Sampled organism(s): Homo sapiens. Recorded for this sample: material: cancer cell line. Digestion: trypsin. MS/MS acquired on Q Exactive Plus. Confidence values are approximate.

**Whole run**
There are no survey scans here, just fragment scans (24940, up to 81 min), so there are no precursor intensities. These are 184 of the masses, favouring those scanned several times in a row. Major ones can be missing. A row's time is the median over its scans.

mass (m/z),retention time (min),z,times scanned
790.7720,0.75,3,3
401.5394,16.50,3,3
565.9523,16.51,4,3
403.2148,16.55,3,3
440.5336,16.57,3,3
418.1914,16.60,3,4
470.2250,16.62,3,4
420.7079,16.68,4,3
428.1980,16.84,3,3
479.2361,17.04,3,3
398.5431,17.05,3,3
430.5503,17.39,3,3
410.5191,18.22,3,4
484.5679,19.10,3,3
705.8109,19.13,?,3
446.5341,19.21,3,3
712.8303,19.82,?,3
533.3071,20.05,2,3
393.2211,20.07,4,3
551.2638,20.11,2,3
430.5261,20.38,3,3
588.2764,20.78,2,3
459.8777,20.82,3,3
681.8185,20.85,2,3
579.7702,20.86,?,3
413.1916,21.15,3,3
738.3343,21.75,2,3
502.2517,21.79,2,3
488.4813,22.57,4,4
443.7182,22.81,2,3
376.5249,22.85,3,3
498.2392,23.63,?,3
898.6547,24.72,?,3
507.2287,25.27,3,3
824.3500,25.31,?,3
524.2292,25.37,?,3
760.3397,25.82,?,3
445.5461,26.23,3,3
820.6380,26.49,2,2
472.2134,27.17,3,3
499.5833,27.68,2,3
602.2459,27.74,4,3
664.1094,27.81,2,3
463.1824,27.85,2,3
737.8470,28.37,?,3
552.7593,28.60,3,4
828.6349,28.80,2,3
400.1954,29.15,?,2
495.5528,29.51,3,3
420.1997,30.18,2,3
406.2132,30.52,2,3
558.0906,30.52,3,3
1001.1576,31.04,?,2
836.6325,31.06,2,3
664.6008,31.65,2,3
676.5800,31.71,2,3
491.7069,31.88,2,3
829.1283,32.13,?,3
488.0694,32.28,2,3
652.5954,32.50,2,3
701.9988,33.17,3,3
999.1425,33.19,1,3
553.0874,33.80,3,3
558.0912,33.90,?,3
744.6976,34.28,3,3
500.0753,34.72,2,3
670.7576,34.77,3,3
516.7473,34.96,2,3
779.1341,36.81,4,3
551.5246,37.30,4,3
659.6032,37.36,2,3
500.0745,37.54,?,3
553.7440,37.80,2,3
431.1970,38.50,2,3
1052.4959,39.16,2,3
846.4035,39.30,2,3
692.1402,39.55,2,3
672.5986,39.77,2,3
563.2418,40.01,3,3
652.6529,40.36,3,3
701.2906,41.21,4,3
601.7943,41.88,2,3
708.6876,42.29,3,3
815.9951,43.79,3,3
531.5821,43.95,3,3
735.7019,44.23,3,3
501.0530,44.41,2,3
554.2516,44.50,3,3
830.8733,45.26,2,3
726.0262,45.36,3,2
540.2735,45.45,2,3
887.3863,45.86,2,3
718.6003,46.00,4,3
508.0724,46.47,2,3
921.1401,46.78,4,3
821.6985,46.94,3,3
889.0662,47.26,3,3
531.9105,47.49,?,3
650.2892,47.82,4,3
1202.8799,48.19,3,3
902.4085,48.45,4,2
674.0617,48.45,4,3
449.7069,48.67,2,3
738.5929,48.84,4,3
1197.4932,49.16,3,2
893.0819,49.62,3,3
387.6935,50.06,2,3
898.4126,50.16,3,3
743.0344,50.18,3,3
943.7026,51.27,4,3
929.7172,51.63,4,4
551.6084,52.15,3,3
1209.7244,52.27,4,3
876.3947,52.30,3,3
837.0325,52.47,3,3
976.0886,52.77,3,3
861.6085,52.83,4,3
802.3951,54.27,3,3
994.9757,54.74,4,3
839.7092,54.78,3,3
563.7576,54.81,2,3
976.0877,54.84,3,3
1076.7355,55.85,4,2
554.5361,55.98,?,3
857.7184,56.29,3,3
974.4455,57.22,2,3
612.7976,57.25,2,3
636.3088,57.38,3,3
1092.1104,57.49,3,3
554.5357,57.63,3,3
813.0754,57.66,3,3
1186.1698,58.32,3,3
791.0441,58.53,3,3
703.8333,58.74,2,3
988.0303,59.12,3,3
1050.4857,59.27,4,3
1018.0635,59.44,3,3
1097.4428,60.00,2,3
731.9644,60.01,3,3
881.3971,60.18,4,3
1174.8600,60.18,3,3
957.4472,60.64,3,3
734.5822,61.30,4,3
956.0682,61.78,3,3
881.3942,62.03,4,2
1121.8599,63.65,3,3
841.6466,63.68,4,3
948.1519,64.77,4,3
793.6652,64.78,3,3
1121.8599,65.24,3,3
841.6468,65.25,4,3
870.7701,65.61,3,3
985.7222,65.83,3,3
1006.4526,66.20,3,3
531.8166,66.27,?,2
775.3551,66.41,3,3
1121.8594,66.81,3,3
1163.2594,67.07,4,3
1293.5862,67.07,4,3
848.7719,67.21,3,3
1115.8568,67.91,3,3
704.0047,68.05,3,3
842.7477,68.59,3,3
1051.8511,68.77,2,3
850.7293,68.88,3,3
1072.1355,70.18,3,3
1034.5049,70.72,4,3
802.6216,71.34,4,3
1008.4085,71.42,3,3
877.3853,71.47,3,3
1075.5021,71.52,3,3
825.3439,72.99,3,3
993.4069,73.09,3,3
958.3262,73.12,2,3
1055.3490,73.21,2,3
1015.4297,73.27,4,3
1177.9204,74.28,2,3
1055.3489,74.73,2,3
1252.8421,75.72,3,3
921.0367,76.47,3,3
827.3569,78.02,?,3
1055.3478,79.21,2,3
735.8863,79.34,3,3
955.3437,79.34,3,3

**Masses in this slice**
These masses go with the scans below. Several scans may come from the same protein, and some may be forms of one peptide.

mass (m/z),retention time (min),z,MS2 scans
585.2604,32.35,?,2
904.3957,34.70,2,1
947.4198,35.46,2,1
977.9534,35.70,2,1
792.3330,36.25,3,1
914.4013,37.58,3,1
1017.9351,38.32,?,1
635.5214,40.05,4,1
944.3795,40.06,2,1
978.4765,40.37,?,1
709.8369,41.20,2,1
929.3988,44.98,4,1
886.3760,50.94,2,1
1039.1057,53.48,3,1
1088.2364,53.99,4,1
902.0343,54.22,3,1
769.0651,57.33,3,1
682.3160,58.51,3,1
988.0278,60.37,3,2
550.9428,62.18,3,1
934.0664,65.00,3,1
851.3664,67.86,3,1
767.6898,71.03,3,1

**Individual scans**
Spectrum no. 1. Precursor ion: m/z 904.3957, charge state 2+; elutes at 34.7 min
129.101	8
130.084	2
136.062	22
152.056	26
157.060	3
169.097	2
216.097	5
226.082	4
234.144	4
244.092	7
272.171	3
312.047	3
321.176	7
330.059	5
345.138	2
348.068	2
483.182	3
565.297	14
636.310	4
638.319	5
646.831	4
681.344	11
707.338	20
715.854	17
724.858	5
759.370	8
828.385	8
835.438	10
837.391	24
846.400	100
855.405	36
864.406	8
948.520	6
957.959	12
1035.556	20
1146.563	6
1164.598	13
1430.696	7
Fragment ions: 234.144 is y2 +SK, 321.176 is y3 +S, 565.297 is y5 +PF, 835.438 is y7 +NR, 948.520 is y8 +L, 1035.556 is y9 +S, 1164.598 is y10 +E, 646.831 is y11 2+ +Q, 129.101 is y1-H2O, 130.084 is y1-NH3, 638.319 is y11-NH3 2+, 681.344 is y12-H3PO4 2+, 724.858 is y13-H3PO4 2+, 157.060 is b2-H2O, 244.092 is b3-H2O, 855.405 is precursor-H3PO4 2+, 345.138 is int. QES
First choice: SSSSS[+79.9663]QESLNRPFSSK (fairly confident)
Source protein: CLIP-associating protein 2 (CLASP2, O75122)

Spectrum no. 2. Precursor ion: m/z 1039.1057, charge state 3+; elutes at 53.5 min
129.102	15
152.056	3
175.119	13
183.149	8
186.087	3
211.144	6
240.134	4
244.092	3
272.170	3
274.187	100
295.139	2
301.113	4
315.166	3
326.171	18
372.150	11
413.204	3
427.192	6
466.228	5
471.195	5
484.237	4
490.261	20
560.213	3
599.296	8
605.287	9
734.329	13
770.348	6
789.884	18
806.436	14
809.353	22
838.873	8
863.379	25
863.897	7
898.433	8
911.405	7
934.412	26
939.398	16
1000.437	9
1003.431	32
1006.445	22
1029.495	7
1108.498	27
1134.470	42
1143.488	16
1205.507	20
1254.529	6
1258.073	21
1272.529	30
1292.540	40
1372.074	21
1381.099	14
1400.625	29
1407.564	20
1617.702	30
Fragment ions: 175.119 is y1 +R, 274.187 is y2 +V, 490.261 is y4 +TD, 605.287 is y5 +D, 734.329 is y6 +E, 863.379 is y7 +E, 934.412 is y8 +A, 372.150 is b4, 560.213 is b6 +MG, 939.398 is b9 +LEH, 1143.488 is b11 +GF, 1272.529 is b12 +E, 1400.625 is b13 +K, 1003.431 is y9-H3PO4, 1134.470 is y10-H3PO4, 1205.507 is y11-H3PO4, 1292.540 is y12-H3PO4, 1407.564 is y13-H3PO4, 1617.702 is y15-H3PO4, 809.353 is y15-H3PO4 2+, 1108.498 is y20-H3PO4 2+, 1258.073 is y23-H3PO4 2+, 1381.099 is y25-H3PO4 2+, 1254.529 is b12-H2O, 911.405 is a9, 1006.445 is precursor-H3PO4 3+, 183.149 is int. PL-CO, 186.087 is int. GQ, 211.144 is int. PL, 244.092 is int. QD, 301.113 is int. GQD, 326.171 is int. PLD, 413.204 is int. PLDS, 471.195 is int. EHGF, 484.237 is int. PLDSA
First choice: AGQDMGLEHGFEKPLDSAMS[+79.9663]AEEDTDVR (confident)
Source protein: M-phase phosphoprotein 8 (MPHOSPH8, Q99549)

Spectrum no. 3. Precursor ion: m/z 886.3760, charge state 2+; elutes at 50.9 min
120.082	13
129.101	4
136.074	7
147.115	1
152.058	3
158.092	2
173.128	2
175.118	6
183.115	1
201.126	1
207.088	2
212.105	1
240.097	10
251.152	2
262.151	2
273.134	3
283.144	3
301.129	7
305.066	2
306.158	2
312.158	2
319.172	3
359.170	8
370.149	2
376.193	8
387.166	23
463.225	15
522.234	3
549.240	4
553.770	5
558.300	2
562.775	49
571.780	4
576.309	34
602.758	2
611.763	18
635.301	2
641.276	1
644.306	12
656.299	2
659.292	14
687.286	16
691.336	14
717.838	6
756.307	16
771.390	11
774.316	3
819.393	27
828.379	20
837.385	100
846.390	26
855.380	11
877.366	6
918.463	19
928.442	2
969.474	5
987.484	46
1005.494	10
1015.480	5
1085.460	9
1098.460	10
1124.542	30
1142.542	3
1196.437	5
Fragment ions: 175.118 is y1 +R, 262.151 is y2 +S, 319.172 is y3 +G, 376.193 is y4 +G, 463.225 is y5 +S, 576.309 is y6 +L, 691.336 is y7 +D, 819.393 is y8 +Q, 918.463 is y9 +V, 1085.460 is y10 +S[+79.9663], 611.763 is y11 2+ +H, 240.097 is b2 +[-17.0265]-QQ, 387.166 is b3 +F, 687.286 is b5 +YH, 1196.437 is b9, 158.092 is y1-NH3, 558.300 is y6-H2O, 987.484 is y10-H3PO4, 1124.542 is y11-H3PO4, 562.775 is y11-H3PO4 2+, 602.758 is y11-H2O 2+, 644.306 is y12-H3PO4 2+, 717.838 is y13-H3PO4 2+, 756.307 is b6-H3PO4, 855.380 is b7-H3PO4, 1098.460 is b9-H3PO4, 212.105 is a2, 359.170 is a3, 659.292 is a5, 837.385 is precursor-H3PO4 2+, 877.366 is precursor-H2O 2+, 273.134 is int. YH-CO, 301.129 is int. YH, 305.066 is int. HS[+79.9663], 120.082 is imm(F), 136.074 is imm(Y)
First choice: [-17.0265]-QQFYHS[+79.9663]VQDLSGGSR (confident)
Source protein: Serine/threonine-protein kinase A-Raf (ARAF, P10398)

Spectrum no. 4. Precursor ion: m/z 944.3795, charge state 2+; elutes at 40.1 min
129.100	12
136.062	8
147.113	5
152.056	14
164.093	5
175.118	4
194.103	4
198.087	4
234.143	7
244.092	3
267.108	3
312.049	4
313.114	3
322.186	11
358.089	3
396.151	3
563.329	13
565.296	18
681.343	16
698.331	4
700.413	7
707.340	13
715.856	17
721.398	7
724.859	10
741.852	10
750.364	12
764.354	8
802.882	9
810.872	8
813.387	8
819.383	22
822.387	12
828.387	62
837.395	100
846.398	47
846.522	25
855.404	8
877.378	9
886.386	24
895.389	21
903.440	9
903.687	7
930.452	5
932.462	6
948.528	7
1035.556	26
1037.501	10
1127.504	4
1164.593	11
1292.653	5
Fragment ions: 147.113 is y1 +K, 234.143 is y2 +S, 565.296 is y5 +PFS, 721.398 is y6 +R, 948.528 is y8 +LN, 1035.556 is y9 +S, 1164.593 is y10 +E, 1292.653 is y11 +Q, 129.100 is y1-H2O, 681.343 is y12-H3PO4 2+, 724.859 is y13-H3PO4 2+, 244.092 is b3-H3PO4, 895.389 is precursor-H3PO4 2+
First choice: S[+79.9663]SSSS[+79.9663]QESLNRPFSSK (tentative) / SS[+79.9663]SSS[+79.9663]QESLNRPFSSK (doubtful) / SSS[+79.9663]SS[+79.9663]QESLNRPFSSK (doubtful)
Source protein: CLIP-associating protein 2 (CLASP2, O75122)

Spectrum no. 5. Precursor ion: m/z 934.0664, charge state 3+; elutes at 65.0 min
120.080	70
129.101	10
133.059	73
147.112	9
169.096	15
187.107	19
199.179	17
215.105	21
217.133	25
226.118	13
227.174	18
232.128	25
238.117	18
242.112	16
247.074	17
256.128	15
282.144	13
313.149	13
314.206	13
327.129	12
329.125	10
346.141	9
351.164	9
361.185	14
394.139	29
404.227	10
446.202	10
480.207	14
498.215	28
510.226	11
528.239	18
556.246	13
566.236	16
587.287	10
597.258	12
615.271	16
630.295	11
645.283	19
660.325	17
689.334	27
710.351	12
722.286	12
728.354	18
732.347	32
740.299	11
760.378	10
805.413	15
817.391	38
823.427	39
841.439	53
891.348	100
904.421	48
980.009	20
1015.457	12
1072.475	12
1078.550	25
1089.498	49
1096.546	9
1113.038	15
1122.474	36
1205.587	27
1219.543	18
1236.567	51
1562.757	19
Fragment ions: 133.059 is y1 +N, 232.128 is y2 +V, 1122.474 is y10, 227.174 is b2 +LL, 314.206 is b3 +S, 841.439 is b10, 215.105 is y2-NH3, 823.427 is b10-H2O, 1078.550 is b13-H2O, 199.179 is a2, 226.118 is int. PAG, 238.117 is int. SPA-H2O, 256.128 is int. SPA, 282.144 is int. PPS, 313.149 is int. SPAG, 329.125 is int. PAC[+57.0215], 346.141 is int. MDV, 394.139 is int. FMD, 498.215 is int. PPSSE, 645.283 is int. PPSSEF, 120.080 is imm(F)
First choice: LLSPAGSSGAPASPAC[+57.0215]SS[+79.9663]PPSSEFMDVN (tentative) / LLSPAGSSGAPAS[+79.9663]PAC[+57.0215]SSPPSSEFMDVN (doubtful) / LLSPAGSSGAPASPAC[+57.0215]S[+79.9663]SPPSSEFMDVN (doubtful)
Source protein: Ubiquitin carboxyl-terminal hydrolase 11 (USP11, P51784)
Further peaks fit a co-eluting peptide: SGPFGQIFRPDNFVFGQSGAGNNWAK (3+, m/z 933.45): 147.112 is y1, 242.112 is b3, 404.227 is y3, 446.202 is b5, 689.334 is y6, 817.391 is y8, 904.421 is y9, 1089.498 is y11, 1236.567 is y12

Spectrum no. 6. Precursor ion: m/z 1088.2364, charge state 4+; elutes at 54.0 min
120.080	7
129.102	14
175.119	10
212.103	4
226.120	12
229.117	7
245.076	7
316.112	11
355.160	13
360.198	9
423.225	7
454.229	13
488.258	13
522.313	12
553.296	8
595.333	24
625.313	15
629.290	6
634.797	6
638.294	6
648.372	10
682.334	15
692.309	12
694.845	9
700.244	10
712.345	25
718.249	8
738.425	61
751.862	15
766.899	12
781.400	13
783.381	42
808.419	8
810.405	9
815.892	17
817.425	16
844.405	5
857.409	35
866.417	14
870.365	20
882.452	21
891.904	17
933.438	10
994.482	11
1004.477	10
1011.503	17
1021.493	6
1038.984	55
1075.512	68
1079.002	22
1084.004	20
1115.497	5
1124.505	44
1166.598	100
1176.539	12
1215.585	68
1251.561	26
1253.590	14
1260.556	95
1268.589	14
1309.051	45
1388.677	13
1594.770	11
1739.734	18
Fragment ions: 175.119 is y1 +R, 360.198 is y3 +AN, 488.258 is y4 +Q, 625.313 is y5 +H, 712.345 is y6 +S, 783.381 is y7 +A, 882.452 is y8 +V, 1011.503 is y9 +E, 1268.589 is y11 +EQ, 634.797 is y11 2+, 692.309 is y12 2+ +D, 638.294 is b11 2+, 1388.677 is b12 +L, 694.845 is b12 2+, 751.862 is b13 2+ +N, 815.892 is b14 2+ +Q, 866.417 is b15 2+ +T, 994.482 is y9-NH3, 1251.561 is y11-NH3, 1739.734 is y16-H3PO4, 870.365 is y16-H3PO4 2+, 1176.539 is y22-H3PO4 2+, 1260.556 is y24-H3PO4 2+, 595.333 is b5-H3PO4, 629.290 is b11-H2O 2+, 766.899 is b14-H3PO4 2+, 817.425 is b15-H3PO4 2+, 857.409 is b15-H2O 2+, 1084.004 is b20-H2O 2+, 226.120 is int. PAG, 229.117 is int. EV, 245.076 is int. DE, 355.160 is int. PAGE, 454.229 is int. PAGEV, 553.296 is int. PAGEVV, 120.080 is imm(F)
First choice: FLKHS[+79.9663]PPGPSFLNQTPAGEVVEVGDS[+79.9663]DDEQEVASHQANR isolated at M+1 (fairly confident)
Source protein: Structure-specific endonuclease subunit SLX4 (SLX4, Q8IY92)

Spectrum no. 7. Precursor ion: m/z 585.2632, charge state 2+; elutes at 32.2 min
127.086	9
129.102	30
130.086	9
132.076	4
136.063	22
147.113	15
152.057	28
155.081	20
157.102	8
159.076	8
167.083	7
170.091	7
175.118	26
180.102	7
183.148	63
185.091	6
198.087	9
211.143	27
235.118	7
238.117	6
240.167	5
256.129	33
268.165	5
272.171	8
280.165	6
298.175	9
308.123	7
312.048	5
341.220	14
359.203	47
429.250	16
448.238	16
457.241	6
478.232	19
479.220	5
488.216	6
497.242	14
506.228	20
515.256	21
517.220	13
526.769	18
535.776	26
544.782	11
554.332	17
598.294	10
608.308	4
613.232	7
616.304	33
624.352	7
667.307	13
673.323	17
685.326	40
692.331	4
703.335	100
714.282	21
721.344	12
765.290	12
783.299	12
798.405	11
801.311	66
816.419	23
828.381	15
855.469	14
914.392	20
Fragment ions: 175.118 is y1 +R, 359.203 is y3 +PS, 613.232 is y5 +SS[+79.9663], 714.282 is y6 +T, 801.311 is y7 +S, 914.392 is y8 +L, 506.228 is y9 2+ +P, 159.076 is b2 +TG, 256.129 is b3 +P, 515.256 is y5-H3PO4, 616.304 is y6-H3PO4, 703.335 is y7-H3PO4, 783.299 is y7-H2O, 816.419 is y8-H3PO4, 457.241 is y9-H3PO4 2+, 238.117 is b3-H2O, 127.086 is int. GP-CO, 155.081 is int. GP, 183.148 is int. PL-CO, 185.091 is int. PS, 211.143 is int. PL, 268.165 is int. GPL, 280.165 is int. PLS-H2O, 298.175 is int. PLS
First choice: TGPLSTSS[+79.9663]PSR (leaning) / TGPLSTS[+79.9663]SPSR (doubtful)
Source protein: Structure-specific endonuclease subunit SLX4 (SLX4, Q8IY92)

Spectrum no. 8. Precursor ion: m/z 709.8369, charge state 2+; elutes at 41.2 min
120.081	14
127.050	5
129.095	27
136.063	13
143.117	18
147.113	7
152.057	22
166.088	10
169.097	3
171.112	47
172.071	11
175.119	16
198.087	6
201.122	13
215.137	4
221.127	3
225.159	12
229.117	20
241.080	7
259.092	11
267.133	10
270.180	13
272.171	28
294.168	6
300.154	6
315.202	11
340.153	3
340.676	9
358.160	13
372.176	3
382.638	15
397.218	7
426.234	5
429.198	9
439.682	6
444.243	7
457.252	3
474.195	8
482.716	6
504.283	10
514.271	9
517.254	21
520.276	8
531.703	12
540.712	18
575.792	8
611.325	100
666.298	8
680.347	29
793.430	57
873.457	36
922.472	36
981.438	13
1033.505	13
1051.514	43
Fragment ions: 175.119 is y1 +R, 272.171 is y2 +P, 457.252 is y4 +GQ, 514.271 is y5 +G, 611.325 is y6 +P, 171.112 is b2 +VA, 270.180 is b3 +V, 680.347 is y7-H3PO4, 340.676 is y7-H3PO4 2+, 793.430 is y8-H3PO4, 397.218 is y8-H3PO4 2+, 922.472 is y9-H3PO4, 1051.514 is y10-H3PO4, 575.792 is y11-H3PO4 2+, 143.117 is a2, 201.122 is int. VE-CO, 229.117 is int. VE, 241.080 is int. EE-H2O, 259.092 is int. EE, 300.154 is int. AVE, 358.160 is int. VEE, 372.176 is int. EEL, 429.198 is int. AVEE
First choice: VAVEELS[+79.9663]PGGQPR (confident)
Source protein: ATP-dependent DNA helicase PIF1 (PIF1, Q9H611)

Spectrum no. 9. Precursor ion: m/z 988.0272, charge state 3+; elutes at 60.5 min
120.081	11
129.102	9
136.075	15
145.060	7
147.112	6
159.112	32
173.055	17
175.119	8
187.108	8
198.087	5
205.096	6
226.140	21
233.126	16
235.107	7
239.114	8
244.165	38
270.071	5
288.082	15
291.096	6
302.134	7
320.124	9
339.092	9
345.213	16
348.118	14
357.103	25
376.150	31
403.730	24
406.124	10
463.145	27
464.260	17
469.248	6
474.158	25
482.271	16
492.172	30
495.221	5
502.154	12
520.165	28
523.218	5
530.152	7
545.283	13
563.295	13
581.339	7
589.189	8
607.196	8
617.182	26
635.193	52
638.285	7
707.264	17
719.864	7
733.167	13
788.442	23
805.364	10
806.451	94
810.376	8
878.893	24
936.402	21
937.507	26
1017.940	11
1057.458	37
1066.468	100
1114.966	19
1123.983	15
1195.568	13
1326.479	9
Fragment ions: 147.112 is y1 +K, 244.165 is y2 +P, 345.213 is y3 +T, 482.271 is y4 +H, 581.339 is y5 +V, 806.451 is y7 +PQ, 403.730 is y7 2+, 469.248 is y8 2+ +M, 1195.568 is y10 +EE, 173.055 is b2 +DG, 288.082 is b3 +D, 733.167 is b6 +S[+79.9663]YD, 129.102 is y1-H2O, 464.260 is y4-H2O, 233.126 is y4-NH3 2+, 788.442 is y7-H2O, 805.364 is y14-H3PO4 2+, 878.893 is y15-H3PO4 2+, 936.402 is y16-H3PO4 2+, 1017.940 is y17-H3PO4 2+, 1066.468 is y18-H3PO4 2+, 1123.983 is y19-H3PO4 2+, 270.071 is b3-H2O, 357.103 is b4-H3PO4, 520.165 is b5-H3PO4, 635.193 is b6-H3PO4, 145.060 is a2, 239.114 is int. HT, 376.150 is int. YDP, 523.218 is int. PYDF, 563.295 is int. PQVHT, 120.081 is imm(F), 136.075 is imm(Y)
First choice: DGDS[+79.9663]YDPYDFS[+79.9663]DTEEEMPQVHTPK (leaning) / DGDS[+79.9663]YDPYDFSDT[+79.9663]EEEMPQVHTPK (doubtful)
Source protein: DNA replication licensing factor MCM3 (MCM3, P25205)

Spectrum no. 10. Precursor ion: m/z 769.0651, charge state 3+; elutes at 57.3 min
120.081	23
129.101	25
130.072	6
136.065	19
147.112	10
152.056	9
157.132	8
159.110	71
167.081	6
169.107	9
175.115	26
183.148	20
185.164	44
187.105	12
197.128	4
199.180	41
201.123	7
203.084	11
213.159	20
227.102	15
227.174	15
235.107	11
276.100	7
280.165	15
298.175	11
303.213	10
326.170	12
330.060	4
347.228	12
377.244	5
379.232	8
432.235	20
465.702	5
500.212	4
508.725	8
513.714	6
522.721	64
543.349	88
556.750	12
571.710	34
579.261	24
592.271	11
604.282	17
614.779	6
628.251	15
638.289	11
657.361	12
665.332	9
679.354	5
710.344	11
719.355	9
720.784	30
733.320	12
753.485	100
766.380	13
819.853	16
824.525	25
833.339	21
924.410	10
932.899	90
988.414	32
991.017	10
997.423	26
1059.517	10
Fragment ions: 147.112 is y1 +K, 347.228 is y3 +TV, 543.349 is y5 +PV, 753.485 is y7 +PI, 377.244 is y7 2+, 824.525 is y8 +A, 227.174 is b2 +LL, 129.101 is y1-H2O, 991.017 is y19-H3PO4 2+, 1059.517 is b10-H3PO4, 199.180 is a2, 280.165 is int. PVT-H2O, 298.175 is int. PVT, 326.170 is int. PEV, 379.232 is int. APIP, 592.271 is int. PEVHE
First choice: LLPEVHEDGS[+79.9663]PNLAPIPVTVK (fairly confident)
Source protein: Nuclear factor of activated T-cells, cytoplasmic 1 (NFATC1, O95644)

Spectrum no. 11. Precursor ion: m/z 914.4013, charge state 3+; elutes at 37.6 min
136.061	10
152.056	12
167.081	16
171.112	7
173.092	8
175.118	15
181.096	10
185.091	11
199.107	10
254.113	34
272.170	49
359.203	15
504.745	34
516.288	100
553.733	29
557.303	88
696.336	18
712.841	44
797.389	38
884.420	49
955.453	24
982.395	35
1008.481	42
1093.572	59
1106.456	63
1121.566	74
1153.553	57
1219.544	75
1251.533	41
Fragment ions: 175.118 is y1 +R, 272.170 is y2 +P, 359.203 is y3 +S, 557.303 is y5 +PT, 982.395 is y10, 1251.533 is y13 +PTA, 173.092 is b2 +AT, 1106.456 is b11, 553.733 is b11 2+, 1219.544 is b12 +I, 797.389 is y9-H3PO4, 884.420 is y10-H3PO4, 955.453 is y11-H3PO4, 1153.553 is y13-H3PO4, 712.841 is y16-H3PO4 2+, 1008.481 is b11-H3PO4, 504.745 is b11-H3PO4 2+, 1121.566 is b12-H3PO4, 167.081 is int. PS-H2O, 171.112 is int. PT-CO, 181.096 is int. PT-H2O, 185.091 is int. PS, 199.107 is int. PT
First choice: ATAS[+79.9663]PRPSSGNIPSSPTASGGGS[+79.9663]PTSPR (leaning) / ATASPRPS[+79.9663]SGNIPSSPTASGGGS[+79.9663]PTSPR (doubtful) / ATASPRPSS[+79.9663]GNIPSSPTASGGGS[+79.9663]PTSPR (doubtful)
Source protein: Bridging integrator 2 (BIN2, Q9UBW5)

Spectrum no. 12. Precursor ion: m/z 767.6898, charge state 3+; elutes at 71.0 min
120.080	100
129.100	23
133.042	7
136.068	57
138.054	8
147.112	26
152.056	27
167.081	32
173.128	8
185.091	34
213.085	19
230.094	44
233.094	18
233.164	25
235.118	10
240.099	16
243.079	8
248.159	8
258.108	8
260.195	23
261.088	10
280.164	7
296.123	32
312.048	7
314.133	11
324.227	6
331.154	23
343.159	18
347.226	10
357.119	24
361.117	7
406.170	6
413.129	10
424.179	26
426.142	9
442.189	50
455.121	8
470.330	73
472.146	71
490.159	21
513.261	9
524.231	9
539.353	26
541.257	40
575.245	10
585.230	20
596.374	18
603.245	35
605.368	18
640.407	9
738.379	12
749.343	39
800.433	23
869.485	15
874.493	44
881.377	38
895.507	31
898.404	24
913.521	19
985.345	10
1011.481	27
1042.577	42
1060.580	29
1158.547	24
Fragment ions: 147.112 is y1 +K, 260.195 is y2 +L, 470.330 is y4 +PL, 738.379 is y6 +TS[+79.9663], 898.404 is y7 +C[+57.0215], 1011.481 is y8 +I, 1158.547 is y9 +F, 261.088 is b2 +EM, 490.159 is b4 +ND, 603.245 is b5 +L, 129.100 is y1-H2O, 539.353 is y5-H3PO4, 640.407 is y6-H3PO4, 800.433 is y7-H3PO4, 881.377 is y7-NH3, 913.521 is y8-H3PO4, 1060.580 is y9-H3PO4, 243.079 is b2-H2O, 357.119 is b3-H2O, 472.146 is b4-H2O, 585.230 is b5-H2O, 233.094 is a2, 575.245 is a5, 185.091 is int. PD-CO, 213.085 is int. PD, 296.123 is int. PDT-H2O, 314.133 is int. PDT, 324.227 is int. PLL, 343.159 is int. NDL, 361.117 is int. MND, 442.189 is int. PDTQ, 541.257 is int. PDTQV, 120.080 is imm(F), 133.042 is imm(C(cam))
First choice: EMNDLPDTQVFIC[+57.0215]TS[+79.9663]PLLK (fairly confident)
Source protein: 5'(3')-deoxyribonucleotidase, cytosolic type (NT5C, Q8TCD5)

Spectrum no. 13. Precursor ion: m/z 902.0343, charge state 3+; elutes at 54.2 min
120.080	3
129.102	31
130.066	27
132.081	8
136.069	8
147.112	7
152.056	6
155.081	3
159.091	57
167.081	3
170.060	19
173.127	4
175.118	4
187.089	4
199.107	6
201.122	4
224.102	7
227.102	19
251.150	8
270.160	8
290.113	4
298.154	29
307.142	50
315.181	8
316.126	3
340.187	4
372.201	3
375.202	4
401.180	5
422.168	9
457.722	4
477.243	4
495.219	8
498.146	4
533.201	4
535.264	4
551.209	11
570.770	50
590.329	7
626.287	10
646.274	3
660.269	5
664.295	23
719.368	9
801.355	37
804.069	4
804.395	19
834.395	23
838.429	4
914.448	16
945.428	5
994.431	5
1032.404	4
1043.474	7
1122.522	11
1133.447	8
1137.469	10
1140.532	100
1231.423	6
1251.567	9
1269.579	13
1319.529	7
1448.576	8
Fragment ions: 147.112 is y1 +K, 307.142 is y2 +C[+57.0215], 422.168 is y3 +D, 551.209 is y4 +E, 664.295 is y5 +L, 801.355 is y6 +H, 401.180 is y6 2+, 457.722 is y7 2+ +I, 1043.474 is y8 +E, 1140.532 is y9 +P, 570.770 is y9 2+, 1269.579 is y10 +E, 315.181 is b2 +WK, 372.201 is b3 +G, 535.264 is b4 +Y, 129.102 is y1-H2O, 290.113 is y2-NH3, 533.201 is y4-H2O, 1122.522 is y9-H2O, 1251.567 is y10-H2O, 626.287 is y10-H2O 2+, 298.154 is b2-NH3, 1231.423 is b10-H2O, 1133.447 is b18-NH3 2+, 199.107 is int. EP-CO, 227.102 is int. EP, 251.150 is int. IH, 316.126 is int. WE, 340.187 is int. PEI, 477.243 is int. PEIH, 495.219 is int. HLED, 590.329 is int. PEIHL, 719.368 is int. PEIHLE, 159.091 is imm(W)
First choice: WKGYTS[+79.9663]DDDTWEPEIHLEDC[+57.0215]K (tentative) / WKGYT[+79.9663]SDDDTWEPEIHLEDC[+57.0215]K (doubtful) / WKGYTSDDDT[+79.9663]WEPEIHLEDC[+57.0215]K (doubtful)
Source protein: M-phase phosphoprotein 8 (MPHOSPH8, Q99549)

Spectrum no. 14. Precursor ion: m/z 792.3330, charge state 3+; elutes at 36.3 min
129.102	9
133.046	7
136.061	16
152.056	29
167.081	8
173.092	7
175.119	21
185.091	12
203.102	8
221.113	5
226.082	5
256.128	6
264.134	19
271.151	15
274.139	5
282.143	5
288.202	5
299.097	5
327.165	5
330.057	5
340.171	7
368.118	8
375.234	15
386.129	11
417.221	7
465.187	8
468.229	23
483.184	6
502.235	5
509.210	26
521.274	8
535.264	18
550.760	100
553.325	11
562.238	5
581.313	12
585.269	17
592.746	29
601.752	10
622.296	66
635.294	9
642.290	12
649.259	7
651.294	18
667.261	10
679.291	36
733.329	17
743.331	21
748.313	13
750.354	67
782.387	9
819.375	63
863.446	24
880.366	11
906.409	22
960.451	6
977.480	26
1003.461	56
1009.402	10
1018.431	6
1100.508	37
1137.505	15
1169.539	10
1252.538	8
Fragment ions: 175.119 is y1 +R, 288.202 is y2 +L, 375.234 is y3 +S, 535.264 is y4 +C[+57.0215], 622.296 is y5 +S, 750.354 is y6 +Q, 863.446 is y7 +L, 977.480 is y8 +N, 1137.505 is y9 +C[+57.0215], 1252.538 is y10 +D, 748.313 is y12 2+ +EN, 271.151 is b2 +RN, 679.291 is b5 +S[+79.9663]QI, 880.366 is b7 +SN, 1009.402 is b8 +E, 733.329 is y6-NH3, 960.451 is y8-NH3, 340.171 is b3-H3PO4, 468.229 is b4-H3PO4, 581.313 is b5-H3PO4, 782.387 is b7-H3PO4, 651.294 is a5
First choice: RNS[+79.9663]QISNENDC[+57.0215]NLQSC[+57.0215]SLR (confident)
Source protein: RecQ-mediated genome instability protein 1 (RMI1, Q9H9A7)

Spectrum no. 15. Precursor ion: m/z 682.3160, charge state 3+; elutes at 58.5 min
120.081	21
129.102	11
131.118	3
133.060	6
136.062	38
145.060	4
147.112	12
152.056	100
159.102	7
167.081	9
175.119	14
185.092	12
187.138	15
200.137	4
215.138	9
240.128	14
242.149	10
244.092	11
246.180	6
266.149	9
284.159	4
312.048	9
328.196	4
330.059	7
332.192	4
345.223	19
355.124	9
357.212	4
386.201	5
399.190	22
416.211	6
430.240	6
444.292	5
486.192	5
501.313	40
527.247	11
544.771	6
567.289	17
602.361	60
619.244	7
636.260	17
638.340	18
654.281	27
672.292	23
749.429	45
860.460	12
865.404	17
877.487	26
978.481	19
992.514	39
Fragment ions: 175.119 is y1 +R, 345.223 is y3 +GI, 444.292 is y4 +V, 501.313 is y5 +G, 602.361 is y6 +T, 749.429 is y7 +F, 877.487 is y8 +Q, 992.514 is y9 +D, 638.340 is y12 2+ +PSV, 145.060 is b2 +GS, 328.196 is y3-NH3, 860.460 is y8-NH3, 430.240 is y8-H2O 2+, 486.192 is b6-H3PO4, 672.292 is b8-H3PO4, 167.081 is int. PS-H2O, 185.092 is int. PS, 244.092 is int. DQ, 266.149 is int. SVP-H2O, 284.159 is int. SVP, 399.190 is int. PSVD, 527.247 is int. PSVDQ, 120.081 is imm(F)
First choice: GSGS[+79.9663]QSSVPSVDQFTGVGIR (doubtful) / GSGSQS[+79.9663]SVPSVDQFTGVGIR (doubtful) / GSGSQSS[+79.9663]VPSVDQFTGVGIR (doubtful) / GS[+79.9663]GSQSSVPSVDQFTGVGIR (doubtful)
Source protein: Structural maintenance of chromosomes protein 3 (SMC3, Q9UQE7)

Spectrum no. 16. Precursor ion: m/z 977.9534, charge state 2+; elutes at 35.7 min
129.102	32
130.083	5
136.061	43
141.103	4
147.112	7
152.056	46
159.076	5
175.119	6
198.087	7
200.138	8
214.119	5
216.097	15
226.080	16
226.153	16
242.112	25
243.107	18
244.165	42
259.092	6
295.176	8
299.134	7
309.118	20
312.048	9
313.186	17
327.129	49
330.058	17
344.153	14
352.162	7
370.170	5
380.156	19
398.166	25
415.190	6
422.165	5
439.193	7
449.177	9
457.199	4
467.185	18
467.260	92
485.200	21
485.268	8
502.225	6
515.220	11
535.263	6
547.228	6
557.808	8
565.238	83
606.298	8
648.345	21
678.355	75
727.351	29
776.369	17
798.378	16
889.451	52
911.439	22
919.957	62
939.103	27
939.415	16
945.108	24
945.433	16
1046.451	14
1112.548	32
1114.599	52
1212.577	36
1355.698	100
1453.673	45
Fragment ions: 147.112 is y1 +K, 244.165 is y2 +P, 565.238 is y5 +PGS[+79.9663], 1212.577 is y11, 1453.673 is y14 +PGS, 727.351 is y14 2+, 243.107 is b2 +QN, 344.153 is b3 +T, 415.190 is b4 +A, 502.225 is b5 +S, 129.102 is y1-H2O, 226.153 is y2-H2O, 313.186 is y3-H3PO4, 467.260 is y5-H3PO4, 547.228 is y5-H2O, 1114.599 is y11-H3PO4, 557.808 is y11-H3PO4 2+, 1355.698 is y14-H3PO4, 678.355 is y14-H3PO4 2+, 226.080 is b2-NH3, 327.129 is b3-NH3, 398.166 is b4-NH3, 485.200 is b5-NH3, 159.076 is int. AS, 198.087 is int. NT-H2O, 214.119 is int. VN, 216.097 is int. NT, 242.112 is int. SPG, 535.263 is int. PVNSH, 648.345 is int. PVNSHL
First choice: QNTASPGSPVNSHLPGS[+79.9663]PK (confident)
Source protein: PH and SEC7 domain-containing protein 4 (PSD4, Q8NDX1)

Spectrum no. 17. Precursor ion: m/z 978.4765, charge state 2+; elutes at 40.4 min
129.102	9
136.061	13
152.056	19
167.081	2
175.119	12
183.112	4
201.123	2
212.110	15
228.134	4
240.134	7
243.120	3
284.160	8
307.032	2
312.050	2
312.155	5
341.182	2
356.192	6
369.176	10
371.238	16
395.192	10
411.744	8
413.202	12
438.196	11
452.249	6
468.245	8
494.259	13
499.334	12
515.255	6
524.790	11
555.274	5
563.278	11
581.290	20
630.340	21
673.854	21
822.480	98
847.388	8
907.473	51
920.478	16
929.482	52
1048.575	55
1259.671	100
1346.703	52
Fragment ions: 175.119 is y1 +R, 371.238 is y3 +PV, 499.334 is y4 +K, 822.480 is y7 +PPE, 1048.575 is y9 +PE, 524.790 is y9 2+, 1259.671 is y11 +PN, 630.340 is y11 2+, 1346.703 is y12 +S, 673.854 is y12 2+, 284.160 is b3-H3PO4, 413.202 is b4-H3PO4, 929.482 is precursor-H3PO4 2+, 183.112 is int. SL-H2O, 201.123 is int. SL, 438.196 is int. PNPE, 452.249 is int. PPEK
First choice: T[+79.9663]SLEVSPNPEPPEKPVR (leaning) / TS[+79.9663]LEVSPNPEPPEKPVR (doubtful)
Source protein: Bridging integrator 2 (BIN2, Q9UBW5)

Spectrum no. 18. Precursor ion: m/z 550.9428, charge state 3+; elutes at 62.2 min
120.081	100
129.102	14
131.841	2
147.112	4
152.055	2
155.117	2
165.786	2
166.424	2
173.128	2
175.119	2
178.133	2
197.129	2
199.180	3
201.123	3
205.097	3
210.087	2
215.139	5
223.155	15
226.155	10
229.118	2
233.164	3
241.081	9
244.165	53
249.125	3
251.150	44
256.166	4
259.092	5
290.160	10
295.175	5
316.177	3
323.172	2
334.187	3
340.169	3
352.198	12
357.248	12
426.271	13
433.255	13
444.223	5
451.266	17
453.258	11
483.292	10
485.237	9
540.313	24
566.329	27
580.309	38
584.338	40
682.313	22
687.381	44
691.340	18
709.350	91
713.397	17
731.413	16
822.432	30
Fragment ions: 147.112 is y1 +K, 244.165 is y2 +P, 357.248 is y3 +L, 682.313 is y6 +GTS[+79.9663], 251.150 is b2 +HL, 352.198 is b3 +T, 451.266 is b4 +V, 580.309 is b5 +E, 709.350 is b6 +E, 822.432 is b7 +L, 129.102 is y1-H2O, 226.155 is y2-H2O, 426.271 is y4-H3PO4, 584.338 is y6-H3PO4, 731.413 is y7-H3PO4, 334.187 is b3-H2O, 433.255 is b4-H2O, 691.340 is b6-H2O, 223.155 is a2, 173.128 is int. TV-CO, 197.129 is int. LT-H2O, 201.123 is int. TV, 205.097 is int. FG, 215.139 is int. LT, 229.118 is int. VE, 241.081 is int. EE-H2O, 259.092 is int. EE, 120.081 is imm(F)
First choice: HLTVEELFGTS[+79.9663]LPK (fairly confident) / HLTVEELFGT[+79.9663]SLPK (doubtful)
Source protein: mRNA-decapping enzyme 1A (DCP1A, Q9NPI6)

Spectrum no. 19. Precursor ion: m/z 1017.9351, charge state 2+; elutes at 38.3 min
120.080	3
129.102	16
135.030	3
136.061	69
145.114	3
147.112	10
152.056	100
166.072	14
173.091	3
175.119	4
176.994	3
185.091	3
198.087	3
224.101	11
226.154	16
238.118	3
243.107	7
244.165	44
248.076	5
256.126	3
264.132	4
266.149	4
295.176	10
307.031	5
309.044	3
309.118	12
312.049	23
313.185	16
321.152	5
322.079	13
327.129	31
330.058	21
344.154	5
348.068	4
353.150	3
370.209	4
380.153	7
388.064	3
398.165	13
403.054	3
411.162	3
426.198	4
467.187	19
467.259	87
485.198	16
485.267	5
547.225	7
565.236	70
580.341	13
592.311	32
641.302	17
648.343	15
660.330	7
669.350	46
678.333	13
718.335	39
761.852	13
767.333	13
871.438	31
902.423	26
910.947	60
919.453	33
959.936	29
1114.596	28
Compared with scan 16, this peptide measures about 79.96 Da heavier. The peaks in common include scan 16's b2, b3, y1, y2 and y5. Moved by the same mass, divided by the ion's charge: that scan's y14 2+ to 767.333.
Fragment ions: 147.112 is y1 +K, 244.165 is y2 +P, 411.162 is y3 +S[+79.9663], 565.236 is y5 +PG, 678.333 is y6 +L, 902.423 is y8 +SH, 767.333 is y14 2+, 243.107 is b2 +QN, 344.154 is b3 +T, 129.102 is y1-H2O, 226.154 is y2-H2O, 313.185 is y3-H3PO4, 370.209 is y4-H3PO4, 467.259 is y5-H3PO4, 547.225 is y5-H2O, 580.341 is y6-H3PO4, 1114.596 is y11-H3PO4, 641.302 is y12-H3PO4 2+, 718.335 is y14-H3PO4 2+, 761.852 is y15-H3PO4 2+, 327.129 is b3-NH3, 398.165 is b4-NH3, 485.198 is b5-NH3, 173.091 is int. TA, 185.091 is int. SP, 322.079 is int. PGS[+79.9663], 648.343 is int. PVNSHL
First choice: QNTASPGS[+79.9663]PVNSHLPGS[+79.9663]PK (confident)
Source protein: PH and SEC7 domain-containing protein 4 (PSD4, Q8NDX1)

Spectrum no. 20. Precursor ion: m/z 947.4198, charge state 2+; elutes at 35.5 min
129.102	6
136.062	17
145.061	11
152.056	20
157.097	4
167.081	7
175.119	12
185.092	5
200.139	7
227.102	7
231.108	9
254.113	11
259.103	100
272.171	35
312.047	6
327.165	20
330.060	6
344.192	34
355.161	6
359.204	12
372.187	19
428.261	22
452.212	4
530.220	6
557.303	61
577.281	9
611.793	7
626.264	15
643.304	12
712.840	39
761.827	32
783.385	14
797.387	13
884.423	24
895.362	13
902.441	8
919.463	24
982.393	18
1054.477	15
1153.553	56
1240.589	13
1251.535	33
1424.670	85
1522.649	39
Fragment ions: 175.119 is y1 +R, 272.171 is y2 +P, 359.204 is y3 +S, 557.303 is y5 +PT, 895.362 is y9, 982.393 is y10 +S, 1251.535 is y13 +PTA, 626.264 is y13 2+, 1522.649 is y16 +PSS, 761.827 is y16 2+, 145.061 is b2 +SG, 259.103 is b3 +N, 372.187 is b4 +I, 643.304 is b7 +PSS, 797.387 is y9-H3PO4, 884.423 is y10-H3PO4, 1153.553 is y13-H3PO4, 577.281 is y13-H3PO4 2+, 1240.589 is y14-H3PO4, 1424.670 is y16-H3PO4, 712.840 is y16-H3PO4 2+, 355.161 is b4-NH3, 452.212 is b5-NH3, 231.108 is a3, 344.192 is a4, 157.097 is int. PS-CO, 167.081 is int. PS-H2O, 185.092 is int. PS
First choice: SGNIPSSPTASGGGS[+79.9663]PTSPR (confident)
Source protein: Bridging integrator 2 (BIN2, Q9UBW5)

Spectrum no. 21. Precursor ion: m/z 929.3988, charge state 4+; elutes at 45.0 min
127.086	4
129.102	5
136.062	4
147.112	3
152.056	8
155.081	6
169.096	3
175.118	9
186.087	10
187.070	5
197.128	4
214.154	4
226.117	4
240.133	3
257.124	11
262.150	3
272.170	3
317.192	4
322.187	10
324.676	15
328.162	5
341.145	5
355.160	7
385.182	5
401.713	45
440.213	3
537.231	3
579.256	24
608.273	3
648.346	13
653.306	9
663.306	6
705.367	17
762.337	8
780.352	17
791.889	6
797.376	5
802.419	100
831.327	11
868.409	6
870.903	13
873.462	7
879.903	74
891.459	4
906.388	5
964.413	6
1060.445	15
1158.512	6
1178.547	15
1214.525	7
Fragment ions: 175.118 is y1 +R, 322.187 is y2 +F, 648.346 is y6, 324.676 is y6 2+, 705.367 is y7 +G, 802.419 is y8 +P, 401.713 is y8 2+, 873.462 is y9 +A, 1178.547 is y26 2+, 440.213 is b5, 780.352 is b9, 537.231 is b6-H2O, 762.337 is b9-H2O, 129.102 is a2, 127.086 is int. GP-CO, 155.081 is int. GP, 169.096 is int. PA, 186.087 is int. AGG, 187.070 is int. AD, 226.117 is int. GPA, 240.133 is int. PAA, 341.145 is int. GPAD, 355.160 is int. PAAD
First choice: VGPADDGPAPS[+79.9663]GEEEGEGGGEAGGKEPAADAAPGPSAAFR (tentative)
Source protein: General transcription factor 3C polypeptide 4 (GTF3C4, Q9UKN8), if the peptide is right

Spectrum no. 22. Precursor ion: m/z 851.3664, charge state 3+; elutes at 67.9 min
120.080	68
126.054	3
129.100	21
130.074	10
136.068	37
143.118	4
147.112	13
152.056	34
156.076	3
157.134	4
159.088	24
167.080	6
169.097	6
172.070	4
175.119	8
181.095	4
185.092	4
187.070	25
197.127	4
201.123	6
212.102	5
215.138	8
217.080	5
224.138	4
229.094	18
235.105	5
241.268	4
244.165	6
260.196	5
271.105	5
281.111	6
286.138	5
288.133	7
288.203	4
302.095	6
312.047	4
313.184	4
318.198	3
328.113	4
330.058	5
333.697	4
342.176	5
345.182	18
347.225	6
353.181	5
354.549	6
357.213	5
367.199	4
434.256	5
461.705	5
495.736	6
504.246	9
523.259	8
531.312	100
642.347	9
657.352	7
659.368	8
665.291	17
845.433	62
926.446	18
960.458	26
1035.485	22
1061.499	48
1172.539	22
Fragment ions: 147.112 is y1 +K, 260.196 is y2 +L, 347.225 is y3 +S, 434.256 is y4 +S, 531.312 is y5 +P, 659.368 is y6 +Q, 845.433 is y8 +GE, 960.458 is y9 +D, 1061.499 is y10 +T, 288.133 is b2 +WT, 129.100 is y1-H2O, 642.347 is y6-NH3, 1172.539 is y11-H2O, 302.095 is int. DGE, 159.088 is imm(W)
First choice: WTLDAS[+79.9663]QSS[+79.9663]LLETDGEQPSSLK (tentative) / WTLDAS[+79.9663]QS[+79.9663]SLLETDGEQPSSLK (doubtful) / WTLDASQS[+79.9663]S[+79.9663]LLETDGEQPSSLK (doubtful)
Source protein: PH and SEC7 domain-containing protein 4 (PSD4, Q8NDX1)

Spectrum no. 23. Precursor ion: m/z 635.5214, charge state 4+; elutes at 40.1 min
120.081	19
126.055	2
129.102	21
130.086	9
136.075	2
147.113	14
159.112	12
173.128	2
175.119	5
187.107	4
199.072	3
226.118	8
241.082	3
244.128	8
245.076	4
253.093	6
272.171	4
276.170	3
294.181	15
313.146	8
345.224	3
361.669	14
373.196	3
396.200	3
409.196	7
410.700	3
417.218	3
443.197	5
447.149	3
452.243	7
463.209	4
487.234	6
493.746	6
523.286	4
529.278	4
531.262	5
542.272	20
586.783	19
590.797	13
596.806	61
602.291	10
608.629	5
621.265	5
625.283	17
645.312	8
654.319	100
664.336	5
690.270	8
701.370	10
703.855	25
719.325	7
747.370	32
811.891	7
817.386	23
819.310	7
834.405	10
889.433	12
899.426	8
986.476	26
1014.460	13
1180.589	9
Fragment ions: 147.113 is y1 +K, 294.181 is y2 +F, 523.286 is y5 +ASA, 596.806 is y12 2+, 654.319 is y13 2+ +D, 703.855 is y14 2+ +V, 747.370 is y15 2+ +S, 811.891 is y16 2+ +E, 244.128 is b2 +DK, 129.102 is y1-H2O, 130.086 is y1-NH3, 276.170 is y2-H2O, 645.312 is y13-H2O 2+, 226.118 is b2-H2O, 690.270 is b6-H3PO4, 819.310 is b7-H3PO4, 159.112 is int. SV-CO, 187.107 is int. SV, 245.076 is int. DE, 443.197 is int. DGNR, 120.081 is imm(F)
First choice: DKS[+79.9663]FDDEESVDGNRPSSAASAFK (confident)
Source protein: CLIP-associating protein 2 (CLASP2, O75122)

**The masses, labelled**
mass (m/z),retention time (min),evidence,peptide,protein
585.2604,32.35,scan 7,TGPLSTSS[+79.9663]PSR (site uncertain),SLX4
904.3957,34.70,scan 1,SSSSS[+79.9663]QESLNRPFSSK,CLASP2
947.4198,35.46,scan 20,SGNIPSSPTASGGGS[+79.9663]PTSPR,BIN2
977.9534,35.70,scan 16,QNTASPGSPVNSHLPGS[+79.9663]PK,PSD4
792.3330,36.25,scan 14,RNS[+79.9663]QISNENDC[+57.0215]NLQSC[+57.0215]SLR,RMI1
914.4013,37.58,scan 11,ATAS[+79.9663]PRPSSGNIPSSPTASGGGS[+79.9663]PTSPR (site uncertain),BIN2
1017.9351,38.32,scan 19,QNTASPGS[+79.9663]PVNSHLPGS[+79.9663]PK,PSD4
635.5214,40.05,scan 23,DKS[+79.9663]FDDEESVDGNRPSSAASAFK,CLASP2
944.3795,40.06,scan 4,S[+79.9663]SSSS[+79.9663]QESLNRPFSSK (site uncertain),CLASP2
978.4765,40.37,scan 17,T[+79.9663]SLEVSPNPEPPEKPVR (site uncertain),BIN2
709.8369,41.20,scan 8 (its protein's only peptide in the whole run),VAVEELS[+79.9663]PGGQPR,PIF1 (rests on one peptide)
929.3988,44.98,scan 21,VGPADDGPAPS[+79.9663]GEEEGEGGGEAGGKEPAADAAPGPSAAFR (uncertain),"GTF3C4, if the peptide is right"
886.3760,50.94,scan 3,[-17.0265]-QQFYHS[+79.9663]VQDLSGGSR,ARAF
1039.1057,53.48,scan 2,AGQDMGLEHGFEKPLDSAMS[+79.9663]AEEDTDVR,MPHOSPH8
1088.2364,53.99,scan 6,FLKHS[+79.9663]PPGPSFLNQTPAGEVVEVGDS[+79.9663]DDEQEVASHQANR isolated at M+1,SLX4
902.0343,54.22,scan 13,WKGYTS[+79.9663]DDDTWEPEIHLEDC[+57.0215]K (site uncertain),MPHOSPH8
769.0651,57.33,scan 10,LLPEVHEDGS[+79.9663]PNLAPIPVTVK,NFATC1
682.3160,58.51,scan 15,GSGS[+79.9663]QSSVPSVDQFTGVGIR (site uncertain),SMC3
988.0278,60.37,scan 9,DGDS[+79.9663]YDPYDFS[+79.9663]DTEEEMPQVHTPK (site uncertain),MCM3
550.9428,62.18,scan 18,HLTVEELFGTS[+79.9663]LPK (site uncertain),DCP1A
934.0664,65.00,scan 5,LLSPAGSSGAPASPAC[+57.0215]SS[+79.9663]PPSSEFMDVN (site uncertain),USP11
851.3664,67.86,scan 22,WTLDAS[+79.9663]QSS[+79.9663]LLETDGEQPSSLK (site uncertain),PSD4
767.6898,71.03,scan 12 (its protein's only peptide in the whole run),EMNDLPDTQVFIC[+57.0215]TS[+79.9663]PLLK,NT5C (rests on one peptide)

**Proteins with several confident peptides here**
- Scans 1, 4 and 23: 2 peptides of CLIP-associating protein 2 (CLASP2, O75122). These scans cover residues 6-28 and 323-338 of its 1294 residues.
- Scans 2 and 13: 2 peptides of M-phase phosphoprotein 8 (MPHOSPH8, Q99549). These scans cover residues 80-100 and 300-327 of its 860 residues.
- Scans 6 and 7: 2 peptides of Structure-specific endonuclease subunit SLX4 (SLX4, Q8IY92). These scans cover residues 1373-1411 and 1446-1456 of its 1834 residues.
- Scans 11, 17 and 20: 3 peptides of Bridging integrator 2 (BIN2, Q9UBW5). These scans cover residues 422-449 and 461-477 of its 565 residues.
- Scans 16, 19 and 22: 2 peptides of PH and SEC7 domain-containing protein 4 (PSD4, Q8NDX1). These scans cover residues 127-145 and 483-504 of its 1056 residues.